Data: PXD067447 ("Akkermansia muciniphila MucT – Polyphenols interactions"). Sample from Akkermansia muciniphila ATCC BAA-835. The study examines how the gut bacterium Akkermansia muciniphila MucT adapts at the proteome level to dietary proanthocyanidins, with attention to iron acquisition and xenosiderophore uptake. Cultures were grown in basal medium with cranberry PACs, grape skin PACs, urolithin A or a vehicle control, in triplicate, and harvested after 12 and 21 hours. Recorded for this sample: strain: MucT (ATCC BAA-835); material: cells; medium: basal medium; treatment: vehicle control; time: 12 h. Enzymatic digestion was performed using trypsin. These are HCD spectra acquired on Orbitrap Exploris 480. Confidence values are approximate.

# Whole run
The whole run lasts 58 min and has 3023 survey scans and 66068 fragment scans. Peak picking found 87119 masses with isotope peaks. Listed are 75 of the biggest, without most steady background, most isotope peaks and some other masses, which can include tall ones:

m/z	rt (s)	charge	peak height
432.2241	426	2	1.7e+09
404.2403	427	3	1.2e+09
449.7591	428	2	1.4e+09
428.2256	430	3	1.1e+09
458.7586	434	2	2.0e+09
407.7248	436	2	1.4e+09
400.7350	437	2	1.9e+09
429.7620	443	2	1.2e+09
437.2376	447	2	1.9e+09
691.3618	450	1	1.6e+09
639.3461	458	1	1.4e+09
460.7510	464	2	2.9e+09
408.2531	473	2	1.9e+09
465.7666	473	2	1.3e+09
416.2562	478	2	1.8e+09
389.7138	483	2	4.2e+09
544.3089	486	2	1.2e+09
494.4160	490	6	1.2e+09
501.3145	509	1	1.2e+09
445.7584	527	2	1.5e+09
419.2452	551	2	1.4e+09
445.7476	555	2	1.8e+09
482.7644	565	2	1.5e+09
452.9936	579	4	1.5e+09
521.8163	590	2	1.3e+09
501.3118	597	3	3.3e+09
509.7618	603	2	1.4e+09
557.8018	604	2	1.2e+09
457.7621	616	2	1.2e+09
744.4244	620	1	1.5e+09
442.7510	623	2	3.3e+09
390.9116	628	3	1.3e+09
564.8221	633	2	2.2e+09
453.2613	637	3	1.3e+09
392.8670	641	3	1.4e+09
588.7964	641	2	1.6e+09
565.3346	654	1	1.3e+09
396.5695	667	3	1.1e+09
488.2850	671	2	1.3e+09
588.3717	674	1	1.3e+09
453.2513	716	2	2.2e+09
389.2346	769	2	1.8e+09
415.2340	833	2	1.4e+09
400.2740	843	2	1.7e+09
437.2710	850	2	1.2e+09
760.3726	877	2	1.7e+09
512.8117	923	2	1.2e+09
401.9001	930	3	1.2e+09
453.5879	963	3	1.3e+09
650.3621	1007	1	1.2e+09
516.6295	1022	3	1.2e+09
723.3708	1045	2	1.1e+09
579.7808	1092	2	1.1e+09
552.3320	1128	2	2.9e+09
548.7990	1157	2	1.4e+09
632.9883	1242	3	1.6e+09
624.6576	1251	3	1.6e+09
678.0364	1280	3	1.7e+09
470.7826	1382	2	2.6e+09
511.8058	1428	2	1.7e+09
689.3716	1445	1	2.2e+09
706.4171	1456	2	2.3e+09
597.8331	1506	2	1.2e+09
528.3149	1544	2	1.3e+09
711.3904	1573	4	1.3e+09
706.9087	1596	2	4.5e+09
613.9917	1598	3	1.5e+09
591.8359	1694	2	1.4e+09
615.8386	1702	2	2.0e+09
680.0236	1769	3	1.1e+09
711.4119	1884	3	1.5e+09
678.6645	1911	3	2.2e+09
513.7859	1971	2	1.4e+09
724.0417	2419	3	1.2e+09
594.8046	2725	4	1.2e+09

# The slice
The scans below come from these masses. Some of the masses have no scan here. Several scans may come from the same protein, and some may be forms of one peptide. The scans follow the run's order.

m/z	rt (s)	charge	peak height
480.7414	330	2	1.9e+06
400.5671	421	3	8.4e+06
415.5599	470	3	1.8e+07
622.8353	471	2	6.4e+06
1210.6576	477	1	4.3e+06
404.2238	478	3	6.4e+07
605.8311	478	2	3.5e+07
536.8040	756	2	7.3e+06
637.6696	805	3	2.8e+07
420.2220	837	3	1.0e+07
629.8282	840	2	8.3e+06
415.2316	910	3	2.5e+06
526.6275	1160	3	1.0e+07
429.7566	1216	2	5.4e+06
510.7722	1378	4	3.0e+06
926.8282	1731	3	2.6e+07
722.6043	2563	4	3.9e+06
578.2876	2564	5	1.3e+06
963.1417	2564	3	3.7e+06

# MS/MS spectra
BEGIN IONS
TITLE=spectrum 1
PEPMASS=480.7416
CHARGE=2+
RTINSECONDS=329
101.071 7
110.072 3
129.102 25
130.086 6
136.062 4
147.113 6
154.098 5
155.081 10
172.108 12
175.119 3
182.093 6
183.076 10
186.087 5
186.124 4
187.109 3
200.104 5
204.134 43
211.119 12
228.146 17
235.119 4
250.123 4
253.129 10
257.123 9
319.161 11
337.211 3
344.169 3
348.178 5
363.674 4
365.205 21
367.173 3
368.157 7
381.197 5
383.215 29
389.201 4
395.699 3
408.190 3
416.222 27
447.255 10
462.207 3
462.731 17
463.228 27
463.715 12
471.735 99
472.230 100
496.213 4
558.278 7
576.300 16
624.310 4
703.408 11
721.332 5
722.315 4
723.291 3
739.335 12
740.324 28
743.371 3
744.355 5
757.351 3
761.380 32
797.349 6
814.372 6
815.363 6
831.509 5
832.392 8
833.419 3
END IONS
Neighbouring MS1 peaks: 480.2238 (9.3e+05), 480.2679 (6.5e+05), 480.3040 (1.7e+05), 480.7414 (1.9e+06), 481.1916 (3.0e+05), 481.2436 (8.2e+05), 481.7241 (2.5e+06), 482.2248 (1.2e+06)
Explained peaks:
147.11 → y1 +K
204.13 → y2 +G
319.16 → y3 +D
447.26 → y4 +K
576.30 → y5 +E
761.38 → y7 +GQ
381.20 → y7++
200.10 → b2 +QA
257.12 → b3 +G
757.35 → b7
814.37 → b8 +G
129.10 → y1-H2O
130.09 → y1-NH3
186.12 → y2-H2O
187.11 → y2-NH3
344.17 → y6-NH3++
743.37 → y7-H2O
744.36 → y7-NH3
182.09 → b2-H2O
183.08 → b2-NH3
367.17 → b4-H2O
368.16 → b4-NH3
496.21 → b5-H2O
624.31 → b6-H2O
739.34 → b7-H2O
740.32 → b7-NH3
797.35 → b8-NH3
101.07 → a1
172.11 → a2
471.74 → precursor-H2O++
472.23 → precursor-NH3++
186.09 → int GQ
Candidates, best first:
1. QAGQEKDGK (0.99)
Protein: Uncharacterized protein (Amuc_0919, B2UQL6)

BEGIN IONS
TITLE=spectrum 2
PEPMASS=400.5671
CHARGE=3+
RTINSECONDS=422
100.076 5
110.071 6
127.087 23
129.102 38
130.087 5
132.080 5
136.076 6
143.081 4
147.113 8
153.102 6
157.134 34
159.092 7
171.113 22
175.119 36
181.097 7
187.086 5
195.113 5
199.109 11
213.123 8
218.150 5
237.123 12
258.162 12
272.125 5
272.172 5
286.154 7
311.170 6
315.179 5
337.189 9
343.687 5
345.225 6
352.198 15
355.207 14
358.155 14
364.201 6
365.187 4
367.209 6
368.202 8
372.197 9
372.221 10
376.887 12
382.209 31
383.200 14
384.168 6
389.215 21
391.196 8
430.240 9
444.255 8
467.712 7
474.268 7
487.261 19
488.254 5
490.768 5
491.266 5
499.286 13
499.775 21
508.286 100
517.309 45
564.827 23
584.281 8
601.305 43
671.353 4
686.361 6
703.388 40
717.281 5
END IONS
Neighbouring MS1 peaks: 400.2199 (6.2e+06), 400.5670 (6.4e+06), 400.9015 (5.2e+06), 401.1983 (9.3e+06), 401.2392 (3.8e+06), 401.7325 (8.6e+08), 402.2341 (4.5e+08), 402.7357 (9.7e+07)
Explained peaks:
175.12 → y1 +R
345.23 → y3 +AV
474.27 → y4 +E
444.26 → y7++ +RKE
508.29 → y8++ +Q
564.83 → y9++ +I
376.89 → y9+++
499.29 → y8-H2O++
499.78 → y8-NH3++
355.21 → b6-NH3++
157.13 → a2
Candidates, best first:
1. AIQRKEEAVR (0.99)
Protein: Uncharacterized protein (Amuc_0919, B2UQL6)

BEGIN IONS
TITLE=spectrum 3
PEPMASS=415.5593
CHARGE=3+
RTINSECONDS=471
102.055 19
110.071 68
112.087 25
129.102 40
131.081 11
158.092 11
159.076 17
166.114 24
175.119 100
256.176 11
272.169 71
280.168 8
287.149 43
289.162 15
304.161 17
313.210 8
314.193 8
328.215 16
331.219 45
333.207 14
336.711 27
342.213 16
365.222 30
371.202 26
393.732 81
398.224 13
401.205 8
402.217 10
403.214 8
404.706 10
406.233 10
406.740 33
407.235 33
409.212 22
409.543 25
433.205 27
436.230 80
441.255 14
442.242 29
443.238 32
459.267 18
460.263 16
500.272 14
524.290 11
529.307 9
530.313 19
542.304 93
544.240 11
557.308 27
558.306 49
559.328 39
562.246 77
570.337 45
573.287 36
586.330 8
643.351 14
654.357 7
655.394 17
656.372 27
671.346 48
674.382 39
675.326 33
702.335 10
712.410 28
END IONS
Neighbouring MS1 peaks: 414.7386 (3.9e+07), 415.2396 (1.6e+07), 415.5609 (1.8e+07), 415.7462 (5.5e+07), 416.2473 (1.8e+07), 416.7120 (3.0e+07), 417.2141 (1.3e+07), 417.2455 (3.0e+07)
Explained peaks:
175.12 → y1 +R
304.16 → y2 +E
433.21 → y3 +E
562.25 → y4 +E
675.33 → y5 +L
402.22 → y6++ +K
256.18 → b2 +VR
371.20 → b3 +D
442.24 → b4 +A
570.34 → b5 +K
342.21 → b6++ +L
406.74 → b7++ +E
158.09 → y1-NH3
544.24 → y4-H2O
333.21 → b6-H2O++
398.22 → b7-NH3++
102.06 → immonium E
112.09 → immonium R-NH3
Candidates, best first:
1. VRDAKLEEER (0.50)
2. VRDAKIEEER (0.50)
Protein: Uncharacterized protein (Amuc_0919, B2UQL6)
Likely also present: TGIVERR [z=2] - b2 159.08, y2 331.22, y3 460.26, b5 500.27, y4 559.33, b6 656.37

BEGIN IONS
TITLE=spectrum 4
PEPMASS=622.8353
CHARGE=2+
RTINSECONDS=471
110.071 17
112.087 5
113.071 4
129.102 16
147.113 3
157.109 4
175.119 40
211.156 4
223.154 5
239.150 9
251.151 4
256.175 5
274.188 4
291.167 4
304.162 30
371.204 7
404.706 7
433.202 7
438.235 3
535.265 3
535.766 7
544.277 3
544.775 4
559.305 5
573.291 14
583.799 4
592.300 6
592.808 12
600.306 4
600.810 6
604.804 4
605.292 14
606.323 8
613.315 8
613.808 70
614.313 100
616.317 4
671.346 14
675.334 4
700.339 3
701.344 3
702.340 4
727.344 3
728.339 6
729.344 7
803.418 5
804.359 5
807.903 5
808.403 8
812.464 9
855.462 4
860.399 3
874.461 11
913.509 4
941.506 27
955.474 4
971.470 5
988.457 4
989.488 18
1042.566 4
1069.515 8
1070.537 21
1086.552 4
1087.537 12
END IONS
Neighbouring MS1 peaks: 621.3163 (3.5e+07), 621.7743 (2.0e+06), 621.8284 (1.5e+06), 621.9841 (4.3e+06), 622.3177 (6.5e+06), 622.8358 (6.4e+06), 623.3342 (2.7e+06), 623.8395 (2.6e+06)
Explained peaks:
175.12 → y1 +R
304.16 → y2 +E
433.20 → y3 +E
675.33 → y5 +LE
803.42 → y6 +K
874.46 → y7 +A
989.49 → y8 +D
573.29 → y9++ +R
256.18 → b2 +VR
371.20 → b3 +D
812.46 → b7
941.51 → b8 +E
1070.54 → b9 +E
157.11 → y1-H2O
971.47 → y8-H2O
239.15 → b2-NH3
913.51 → a8
614.31 → precursor-NH3++
112.09 → immonium R-NH3
Candidates, best first:
1. VRDAKLEEER (0.50)
2. VRDAKIEEER (0.50)
Protein: Uncharacterized protein (Amuc_0919, B2UQL6)

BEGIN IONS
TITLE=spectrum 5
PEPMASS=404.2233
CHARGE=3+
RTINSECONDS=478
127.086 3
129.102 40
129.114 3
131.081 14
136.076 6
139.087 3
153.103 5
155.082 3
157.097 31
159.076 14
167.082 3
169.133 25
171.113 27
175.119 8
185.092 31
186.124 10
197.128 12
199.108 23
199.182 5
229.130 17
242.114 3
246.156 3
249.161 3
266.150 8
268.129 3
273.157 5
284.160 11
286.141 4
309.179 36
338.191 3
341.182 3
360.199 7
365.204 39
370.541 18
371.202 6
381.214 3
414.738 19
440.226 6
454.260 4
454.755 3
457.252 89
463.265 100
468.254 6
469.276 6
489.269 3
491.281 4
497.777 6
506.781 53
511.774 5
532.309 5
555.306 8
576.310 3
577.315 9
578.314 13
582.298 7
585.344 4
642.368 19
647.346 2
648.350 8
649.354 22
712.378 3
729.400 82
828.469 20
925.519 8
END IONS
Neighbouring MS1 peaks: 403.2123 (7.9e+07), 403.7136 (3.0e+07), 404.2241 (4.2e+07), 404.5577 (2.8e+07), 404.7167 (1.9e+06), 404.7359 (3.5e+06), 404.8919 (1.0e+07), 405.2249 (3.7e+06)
Explained peaks:
175.12 → y1 +R
246.16 → y2 +A
360.20 → y3 +N
457.25 → y4 +P
229.13 → y4++
585.34 → y5 +K
642.37 → y6 +G
729.40 → y7 +S
365.20 → y7++
828.47 → y8 +V
414.74 → y8++
925.52 → y9 +P
463.27 → y9++
309.18 → y9+++
506.78 → y10++ +S
338.19 → y10+++
555.31 → y11++ +P
370.54 → y11+++
199.11 → b2 +TP
286.14 → b3 +S
440.23 → y4-NH3
712.38 → y7-NH3
454.26 → y9-H2O++
454.76 → y9-NH3++
497.78 → y10-H2O++
268.13 → b3-H2O
171.11 → a2
157.10 → int PS-CO
167.08 → int PS-H2O
169.13 → int PV-CO
185.09 → int PS
186.12 → int GK
197.13 → int PV
266.15 → int SPV-H2O
273.16 → int SGK
284.16 → int SPV
341.18 → int PVSG
381.21 → int PSPV
469.28 → int PVSGK
129.11 → immonium R
Candidates, best first:
1. TPSPVSGKPNAR (0.99)
Protein: Uncharacterized protein (Amuc_0919, B2UQL6)

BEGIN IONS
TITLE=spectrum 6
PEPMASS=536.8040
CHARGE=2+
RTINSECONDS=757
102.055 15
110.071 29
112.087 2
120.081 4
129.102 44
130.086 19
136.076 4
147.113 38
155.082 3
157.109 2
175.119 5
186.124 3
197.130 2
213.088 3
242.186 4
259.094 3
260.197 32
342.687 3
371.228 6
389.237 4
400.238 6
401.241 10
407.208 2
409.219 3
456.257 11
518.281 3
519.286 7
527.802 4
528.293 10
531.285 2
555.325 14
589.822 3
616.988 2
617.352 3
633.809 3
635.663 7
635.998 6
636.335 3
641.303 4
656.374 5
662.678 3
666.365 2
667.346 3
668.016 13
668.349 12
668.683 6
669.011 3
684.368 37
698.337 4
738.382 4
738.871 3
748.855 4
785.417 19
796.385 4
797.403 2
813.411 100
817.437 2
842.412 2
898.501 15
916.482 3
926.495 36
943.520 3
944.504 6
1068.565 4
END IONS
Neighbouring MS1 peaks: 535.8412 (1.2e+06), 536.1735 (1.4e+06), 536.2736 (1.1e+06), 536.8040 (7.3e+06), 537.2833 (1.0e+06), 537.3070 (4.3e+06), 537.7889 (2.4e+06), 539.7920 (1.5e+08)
Explained peaks:
147.11 → y1 +K
260.20 → y2 +L
389.24 → y3 +E
518.28 → y4 +E
617.35 → y5 +V
817.44 → y7 +AE
409.22 → y7++
456.26 → b4
555.33 → b5 +V
684.37 → b6 +E
342.69 → b6++
813.41 → b7 +E
407.21 → b7++
926.50 → b8 +L
129.10 → y1-H2O
130.09 → y1-NH3
242.19 → y2-H2O
371.23 → y3-H2O
667.35 → b6-NH3
796.39 → b7-NH3
656.37 → a6
785.42 → a7
898.50 → a8
527.80 → precursor-H2O++
528.29 → precursor-NH3++
259.09 → int EE
102.06 → immonium E
112.09 → immonium R-NH3
Candidates, best first:
1. RVAEVEELK (0.99)
Protein: Uncharacterized protein (Amuc_0919, B2UQL6)

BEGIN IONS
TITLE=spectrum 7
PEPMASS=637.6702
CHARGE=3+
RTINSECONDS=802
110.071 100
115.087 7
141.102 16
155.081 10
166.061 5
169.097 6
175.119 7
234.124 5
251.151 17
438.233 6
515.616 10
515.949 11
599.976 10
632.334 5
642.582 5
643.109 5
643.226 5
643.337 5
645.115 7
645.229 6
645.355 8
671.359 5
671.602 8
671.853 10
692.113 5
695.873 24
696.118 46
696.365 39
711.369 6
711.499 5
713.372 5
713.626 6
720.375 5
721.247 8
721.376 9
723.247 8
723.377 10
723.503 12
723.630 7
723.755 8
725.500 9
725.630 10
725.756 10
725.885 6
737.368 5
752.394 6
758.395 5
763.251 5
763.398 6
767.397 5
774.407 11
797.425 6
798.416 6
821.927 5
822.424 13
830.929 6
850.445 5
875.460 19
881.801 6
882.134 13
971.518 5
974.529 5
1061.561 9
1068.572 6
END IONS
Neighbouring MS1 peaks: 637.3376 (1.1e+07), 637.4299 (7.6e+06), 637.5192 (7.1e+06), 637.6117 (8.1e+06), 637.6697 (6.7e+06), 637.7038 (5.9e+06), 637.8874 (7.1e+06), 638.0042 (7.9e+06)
Explained peaks:
175.12 → y1 +R
774.41 → y6
875.46 → y7 +T
438.23 → y7++
974.53 → y8 +V
1061.56 → y9 +S
830.93 → y14++
599.98 → y15+++ +H
251.15 → b2 +LH
850.45 → b7
821.93 → y14-H2O++
822.42 → y14-NH3++
110.07 → immonium H
Candidates, best first:
1. LHQQETLSVTEEKNVR (0.99)
Protein: L-serine dehydratase (Amuc_1268, B2URK8)

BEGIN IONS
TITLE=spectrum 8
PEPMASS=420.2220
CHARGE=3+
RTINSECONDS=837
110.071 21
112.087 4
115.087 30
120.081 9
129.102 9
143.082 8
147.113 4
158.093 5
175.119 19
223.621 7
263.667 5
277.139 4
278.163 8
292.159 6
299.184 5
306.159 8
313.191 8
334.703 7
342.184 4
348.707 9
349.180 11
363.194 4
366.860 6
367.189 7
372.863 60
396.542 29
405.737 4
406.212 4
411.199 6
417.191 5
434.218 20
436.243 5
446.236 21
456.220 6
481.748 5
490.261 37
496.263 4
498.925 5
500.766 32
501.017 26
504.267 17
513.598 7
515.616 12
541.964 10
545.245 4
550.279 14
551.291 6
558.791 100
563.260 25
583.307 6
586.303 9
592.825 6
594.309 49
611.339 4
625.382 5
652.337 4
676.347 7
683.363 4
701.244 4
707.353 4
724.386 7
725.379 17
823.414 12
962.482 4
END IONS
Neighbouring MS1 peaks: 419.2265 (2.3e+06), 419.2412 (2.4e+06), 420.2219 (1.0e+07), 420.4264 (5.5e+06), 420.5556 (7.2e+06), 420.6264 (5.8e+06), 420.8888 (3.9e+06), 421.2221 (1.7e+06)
Explained peaks:
175.12 → y1 +R
306.16 → y2 +M
434.22 → y3 +Q
563.26 → y4 +E
676.35 → y5 +L
823.41 → y6 +F
490.26 → y7++ +R
558.79 → y8++ +H
372.86 → y8+++
594.31 → y9++ +A
396.54 → y9+++
143.08 → b2 +AA
436.24 → b4 +HR
583.31 → b5 +F
292.16 → b5++
158.09 → y1-NH3
417.19 → y3-NH3
545.25 → y4-H2O
962.48 → y7-NH3
481.75 → y7-NH3++
550.28 → y8-NH3++
115.09 → a2
110.07 → immonium H
112.09 → immonium R-NH3
120.08 → immonium F
Candidates, best first:
1. AAHRFLEQMR (0.99)
Protein: L-serine dehydratase (Amuc_1268, B2URK8)

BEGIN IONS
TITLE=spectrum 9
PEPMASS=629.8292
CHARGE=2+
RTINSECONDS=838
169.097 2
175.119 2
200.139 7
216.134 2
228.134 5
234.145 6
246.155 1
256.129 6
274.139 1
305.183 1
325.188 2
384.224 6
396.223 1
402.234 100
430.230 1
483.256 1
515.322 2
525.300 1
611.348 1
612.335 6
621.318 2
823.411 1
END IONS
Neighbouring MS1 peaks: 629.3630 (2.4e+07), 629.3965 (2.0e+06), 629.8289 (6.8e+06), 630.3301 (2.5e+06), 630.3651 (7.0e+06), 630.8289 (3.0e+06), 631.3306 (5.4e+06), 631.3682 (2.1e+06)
Explained peaks:
175.12 → y1 +R
823.41 → y6
621.32 → precursor-NH3++
Candidates, best first:
1. AAHRFLEQMR (0.60)
Protein: L-serine dehydratase (Amuc_1268, B2URK8), if the peptide is right

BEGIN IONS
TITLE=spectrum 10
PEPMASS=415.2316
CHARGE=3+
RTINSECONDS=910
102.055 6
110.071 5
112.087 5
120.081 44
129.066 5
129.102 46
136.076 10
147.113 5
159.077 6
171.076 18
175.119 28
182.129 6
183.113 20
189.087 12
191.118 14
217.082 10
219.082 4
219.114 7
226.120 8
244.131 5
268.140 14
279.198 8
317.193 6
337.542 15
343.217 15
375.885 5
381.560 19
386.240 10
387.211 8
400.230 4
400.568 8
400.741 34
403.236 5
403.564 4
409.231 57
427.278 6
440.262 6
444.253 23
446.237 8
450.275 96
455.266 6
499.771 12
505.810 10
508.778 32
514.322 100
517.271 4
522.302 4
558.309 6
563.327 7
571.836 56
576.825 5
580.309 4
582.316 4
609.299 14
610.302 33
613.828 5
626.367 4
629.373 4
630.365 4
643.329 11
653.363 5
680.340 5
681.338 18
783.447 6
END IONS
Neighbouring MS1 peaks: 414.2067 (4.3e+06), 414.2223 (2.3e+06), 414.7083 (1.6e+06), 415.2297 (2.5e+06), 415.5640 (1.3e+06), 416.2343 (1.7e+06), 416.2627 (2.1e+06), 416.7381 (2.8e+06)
Explained peaks:
175.12 → y1 +R
517.27 → y4 +DIN
630.37 → y5 +L
444.25 → y7++ +TR
508.78 → y8++ +E
558.31 → y9++ +V
499.77 → y8-H2O++
409.23 → precursor-H2O+++
102.06 → immonium E
112.09 → immonium R-NH3
Candidates, best first:
1. QVETRLDINR (0.99)
Protein: Uncharacterized protein (Amuc_0919, B2UQL6)

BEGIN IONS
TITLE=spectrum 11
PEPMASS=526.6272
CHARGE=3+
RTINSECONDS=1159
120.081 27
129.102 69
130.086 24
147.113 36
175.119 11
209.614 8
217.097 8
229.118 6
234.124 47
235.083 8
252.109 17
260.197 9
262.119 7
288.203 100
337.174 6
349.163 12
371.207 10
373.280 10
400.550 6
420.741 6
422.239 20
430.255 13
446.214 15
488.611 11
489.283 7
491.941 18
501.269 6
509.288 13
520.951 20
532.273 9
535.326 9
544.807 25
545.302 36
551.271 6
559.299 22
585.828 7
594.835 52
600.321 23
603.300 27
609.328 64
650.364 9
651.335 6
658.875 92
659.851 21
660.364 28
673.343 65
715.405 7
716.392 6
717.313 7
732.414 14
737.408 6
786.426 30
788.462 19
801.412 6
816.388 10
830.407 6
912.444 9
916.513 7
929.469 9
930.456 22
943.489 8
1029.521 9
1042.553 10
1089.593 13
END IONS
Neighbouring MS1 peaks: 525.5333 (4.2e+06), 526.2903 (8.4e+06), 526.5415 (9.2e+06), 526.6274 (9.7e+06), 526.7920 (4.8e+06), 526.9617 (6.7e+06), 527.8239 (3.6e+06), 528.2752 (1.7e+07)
Explained peaks:
147.11 → y1 +K
260.20 → y2 +L
373.28 → y3 +L
430.26 → y7++
1089.59 → y9 +TE
545.30 → y9++
594.84 → y10++ +V
658.88 → y11++ +K
732.41 → y12++ +F
488.61 → y12+++
262.12 → b2 +NF
489.28 → b4 +KV
603.30 → b10++
659.85 → b11++ +L
716.39 → b12++ +L
129.10 → y1-H2O
130.09 → y1-NH3
585.83 → y10-H2O++
650.36 → y11-NH3++
816.39 → b7-NH3
651.34 → b11-NH3++
234.12 → a2
520.95 → precursor-NH3+++
120.08 → immonium F
Candidates, best first:
1. NFKVTENRTDLLK (0.99)
Protein: Uncharacterized protein (Amuc_0919, B2UQL6)
Likely also present: NHPPLNLVEATQKKEDIR [z=4] - y1 175.12, b2 252.11, y2 288.20, b3 349.16, b4 446.21, y4 532.27, b5 559.30, y5 660.36, b6 673.34, b7 786.43, y6 788.46

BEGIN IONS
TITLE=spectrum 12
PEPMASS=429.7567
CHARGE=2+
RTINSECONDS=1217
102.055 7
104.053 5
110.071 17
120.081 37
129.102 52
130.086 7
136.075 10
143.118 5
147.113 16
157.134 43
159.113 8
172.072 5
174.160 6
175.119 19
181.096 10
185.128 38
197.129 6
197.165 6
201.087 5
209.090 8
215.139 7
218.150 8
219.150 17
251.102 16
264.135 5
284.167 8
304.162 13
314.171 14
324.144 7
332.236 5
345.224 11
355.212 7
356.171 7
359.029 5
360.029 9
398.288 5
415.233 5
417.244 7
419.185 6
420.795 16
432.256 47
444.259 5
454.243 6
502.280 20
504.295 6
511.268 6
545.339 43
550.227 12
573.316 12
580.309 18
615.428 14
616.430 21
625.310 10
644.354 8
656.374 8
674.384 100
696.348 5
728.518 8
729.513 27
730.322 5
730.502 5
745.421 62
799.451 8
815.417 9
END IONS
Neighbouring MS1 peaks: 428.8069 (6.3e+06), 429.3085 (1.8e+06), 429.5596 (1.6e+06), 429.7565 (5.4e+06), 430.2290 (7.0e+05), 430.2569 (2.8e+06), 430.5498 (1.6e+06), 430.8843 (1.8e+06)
Explained peaks:
175.12 → y1 +R
345.22 → y3 +GI
432.26 → y4 +S
545.34 → y5 +I
674.38 → y6 +E
745.42 → y7 +A
185.13 → b2 +LA
314.17 → b3 +E
415.23 → y4-NH3
656.37 → y6-H2O
157.13 → a2
201.09 → int AE
102.06 → immonium E
Candidates, best first:
1. LAEISGIR (0.65)
2. IAEIKER (0.30)
Protein: L-serine dehydratase (Amuc_1268, B2URK8), if the peptide is right

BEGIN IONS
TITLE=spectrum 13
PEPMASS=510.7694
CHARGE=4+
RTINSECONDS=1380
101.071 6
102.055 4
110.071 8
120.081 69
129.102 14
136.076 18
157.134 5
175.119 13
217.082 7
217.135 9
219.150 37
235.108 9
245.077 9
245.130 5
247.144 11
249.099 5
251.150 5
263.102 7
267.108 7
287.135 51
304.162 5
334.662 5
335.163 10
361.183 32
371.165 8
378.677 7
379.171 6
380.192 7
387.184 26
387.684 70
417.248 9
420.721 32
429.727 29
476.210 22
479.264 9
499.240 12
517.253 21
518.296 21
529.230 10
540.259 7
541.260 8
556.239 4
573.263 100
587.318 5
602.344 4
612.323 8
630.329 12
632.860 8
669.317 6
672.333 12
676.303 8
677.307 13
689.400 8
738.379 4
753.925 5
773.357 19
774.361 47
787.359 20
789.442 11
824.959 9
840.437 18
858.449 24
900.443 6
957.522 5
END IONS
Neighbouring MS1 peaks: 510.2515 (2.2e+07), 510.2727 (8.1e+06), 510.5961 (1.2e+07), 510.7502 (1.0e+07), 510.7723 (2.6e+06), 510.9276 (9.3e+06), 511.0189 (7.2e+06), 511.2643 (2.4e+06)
Explained peaks:
632.86 → y10++
689.40 → y11++ +L
753.93 → y12++ +E
789.44 → y13++ +A
824.96 → y14++ +A
263.10 → b2 +FD
129.10 → y1-H2O
235.11 → a2
101.07 → immonium Q
102.06 → immonium E
110.07 → immonium H
120.08 → immonium F
Candidates, best first:
1. FDEAAELHEQQVVRLQK (0.90)
Protein: Uncharacterized protein (Amuc_0919, B2UQL6)
Likely also present: EHIHILDVPDGER [z=3] - y1 175.12, b2 267.11, y2 304.16, y3 361.18, b3 380.19, y4 476.21, b4 517.25, y5 573.26, y6 672.33, y7 787.36, b7 858.45, y8 900.44

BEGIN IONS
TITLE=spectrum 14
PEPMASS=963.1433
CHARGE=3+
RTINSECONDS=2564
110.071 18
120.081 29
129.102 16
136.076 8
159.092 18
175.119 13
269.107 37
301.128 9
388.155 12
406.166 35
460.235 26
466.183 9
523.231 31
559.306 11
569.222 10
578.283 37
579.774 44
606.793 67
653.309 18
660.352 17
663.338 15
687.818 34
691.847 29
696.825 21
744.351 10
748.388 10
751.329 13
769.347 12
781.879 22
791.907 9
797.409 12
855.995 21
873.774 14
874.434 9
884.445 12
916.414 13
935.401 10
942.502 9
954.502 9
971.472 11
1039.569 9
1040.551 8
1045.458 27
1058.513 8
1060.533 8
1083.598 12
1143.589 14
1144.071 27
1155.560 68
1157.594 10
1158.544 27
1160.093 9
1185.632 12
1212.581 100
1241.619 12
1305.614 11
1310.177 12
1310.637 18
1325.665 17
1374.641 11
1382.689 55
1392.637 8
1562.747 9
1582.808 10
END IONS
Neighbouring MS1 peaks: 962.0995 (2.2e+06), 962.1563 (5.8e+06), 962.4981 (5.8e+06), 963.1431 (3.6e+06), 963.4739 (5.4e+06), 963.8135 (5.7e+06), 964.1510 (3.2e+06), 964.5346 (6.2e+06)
Explained peaks:
175.12 → y1 +R
460.24 → y4 +GPM
559.31 → y5 +V
660.35 → y6 +T
797.41 → y7 +H
884.45 → y8 +S
971.47 → y9 +S
1058.51 → y10 +S
1155.56 → y11 +P
578.28 → y11++
1212.58 → y12 +G
606.79 → y12++
1325.67 → y13 +I
663.34 → y13++
1382.69 → y14 +G
691.85 → y14++
748.39 → y15++ +I
1582.81 → y16 +S
791.91 → y16++
1160.09 → y22++
1241.62 → y23++ +Y
873.77 → y24+++ +H
269.11 → b2 +MH
406.17 → b3 +H
769.35 → b6 +YSI
916.41 → b7 +F
1045.46 → b8 +E
523.23 → b8++
1158.54 → b9 +L
579.77 → b9++
1305.61 → b10 +F
653.31 → b10++
1392.64 → b11 +S
696.83 → b11++
1562.75 → b13 +IG
781.88 → b13++
388.16 → b3-H2O
751.33 → b6-H2O
1374.64 → b11-H2O
687.82 → b11-H2O++
301.13 → int HY
110.07 → immonium H
120.08 → immonium F
136.08 → immonium Y
Candidates, best first:
1. MHHYSIFELFSIGIGPSSSHTVGPMR (0.99)
Protein: L-serine dehydratase (Amuc_1268, B2URK8)

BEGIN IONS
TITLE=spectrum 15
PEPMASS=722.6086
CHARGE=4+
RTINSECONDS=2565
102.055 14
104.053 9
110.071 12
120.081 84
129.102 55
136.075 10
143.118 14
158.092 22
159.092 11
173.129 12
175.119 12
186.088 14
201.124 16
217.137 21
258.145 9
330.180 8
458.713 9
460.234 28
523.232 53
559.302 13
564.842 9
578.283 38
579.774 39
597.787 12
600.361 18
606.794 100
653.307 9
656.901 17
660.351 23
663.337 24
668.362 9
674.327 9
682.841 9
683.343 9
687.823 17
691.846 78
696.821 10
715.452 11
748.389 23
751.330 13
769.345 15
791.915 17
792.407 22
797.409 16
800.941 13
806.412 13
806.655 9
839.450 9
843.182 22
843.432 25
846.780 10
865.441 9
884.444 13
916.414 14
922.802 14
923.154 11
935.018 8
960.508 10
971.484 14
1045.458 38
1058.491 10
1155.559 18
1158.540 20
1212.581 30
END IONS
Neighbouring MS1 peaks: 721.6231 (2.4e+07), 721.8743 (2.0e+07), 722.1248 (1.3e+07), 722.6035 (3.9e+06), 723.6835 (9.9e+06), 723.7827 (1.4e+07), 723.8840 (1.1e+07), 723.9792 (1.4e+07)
Same neutral mass as scan 14, at another charge and at about the same time. Recurring here: that scan's y8, y11, y11++, y12, y12++, y13++, y14++ and y15++.
Explained peaks:
175.12 → y1 +R
460.23 → y4 +GPM
559.30 → y5 +V
660.35 → y6 +T
797.41 → y7 +H
884.44 → y8 +S
1155.56 → y11 +PSS
578.28 → y11++
1212.58 → y12 +G
606.79 → y12++
663.34 → y13++ +I
691.85 → y14++ +G
748.39 → y15++ +I
865.44 → y17++ +FS
769.35 → b6
916.41 → b7 +F
458.71 → b7++
1045.46 → b8 +E
523.23 → b8++
1158.54 → b9 +L
579.77 → b9++
653.31 → b10++ +F
696.82 → b11++ +S
158.09 → y1-NH3
597.79 → y12-H2O++
682.84 → y14-H2O++
751.33 → b6-H2O
687.82 → b11-H2O++
173.13 → int SI-CO
201.12 → int SI
258.15 → int SIG
102.06 → immonium E
104.05 → immonium M
110.07 → immonium H
120.08 → immonium F
136.08 → immonium Y
683.34 → y14-H2O++ iso1
Candidates, best first:
1. MHHYSIFELFSIGIGPSSSHTVGPMR (0.99)
Protein: L-serine dehydratase (Amuc_1268, B2URK8)

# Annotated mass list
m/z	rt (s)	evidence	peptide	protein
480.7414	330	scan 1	QAGQEKDGK	Uncharacterized protein (B2UQL6)
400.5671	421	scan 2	AIQRKEEAVR	Uncharacterized protein (B2UQL6)
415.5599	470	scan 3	VRDAKLEEER (I or L uncertain)	Uncharacterized protein (B2UQL6)
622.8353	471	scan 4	VRDAKLEEER (I or L uncertain)	Uncharacterized protein (B2UQL6)
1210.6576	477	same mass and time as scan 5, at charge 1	TPSPVSGKPNAR	Uncharacterized protein (B2UQL6)
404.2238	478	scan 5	TPSPVSGKPNAR	Uncharacterized protein (B2UQL6)
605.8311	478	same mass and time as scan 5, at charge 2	TPSPVSGKPNAR	Uncharacterized protein (B2UQL6)
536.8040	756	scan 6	RVAEVEELK	Uncharacterized protein (B2UQL6)
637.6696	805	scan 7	LHQQETLSVTEEKNVR	L-serine dehydratase (B2URK8)
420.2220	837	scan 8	AAHRFLEQMR	L-serine dehydratase (B2URK8)
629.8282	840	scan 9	AAHRFLEQMR (uncertain)	L-serine dehydratase (B2URK8), if the peptide is right
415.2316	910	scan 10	QVETRLDINR	Uncharacterized protein (B2UQL6)
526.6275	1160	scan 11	NFKVTENRTDLLK	Uncharacterized protein (B2UQL6)
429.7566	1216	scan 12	LAEISGIR (uncertain)	L-serine dehydratase (B2URK8), if the peptide is right
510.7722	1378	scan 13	FDEAAELHEQQVVRLQK	Uncharacterized protein (B2UQL6)
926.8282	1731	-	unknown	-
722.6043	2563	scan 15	MHHYSIFELFSIGIGPSSSHTVGPMR	L-serine dehydratase (B2URK8)
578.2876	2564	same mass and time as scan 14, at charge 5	MHHYSIFELFSIGIGPSSSHTVGPMR	L-serine dehydratase (B2URK8)
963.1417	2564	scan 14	MHHYSIFELFSIGIGPSSSHTVGPMR	L-serine dehydratase (B2URK8)

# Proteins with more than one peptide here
- Scans 1, 2, 3, 4, 5, 6, 10, 11 and 13: 8 peptides of Uncharacterized protein (Amuc_0919, B2UQL6). These scans cover residues 49-75, 84-92, 94-105, 121-129, 152-161, 174-186 and 296-305 of its 338 residues.
- Scans 7, 8, 14 and 15: 3 peptides of L-serine dehydratase (Amuc_1268, B2URK8). These scans cover residues 1-36 and 92-107 of its 459 residues. Scans 9 and 12 may belong here too.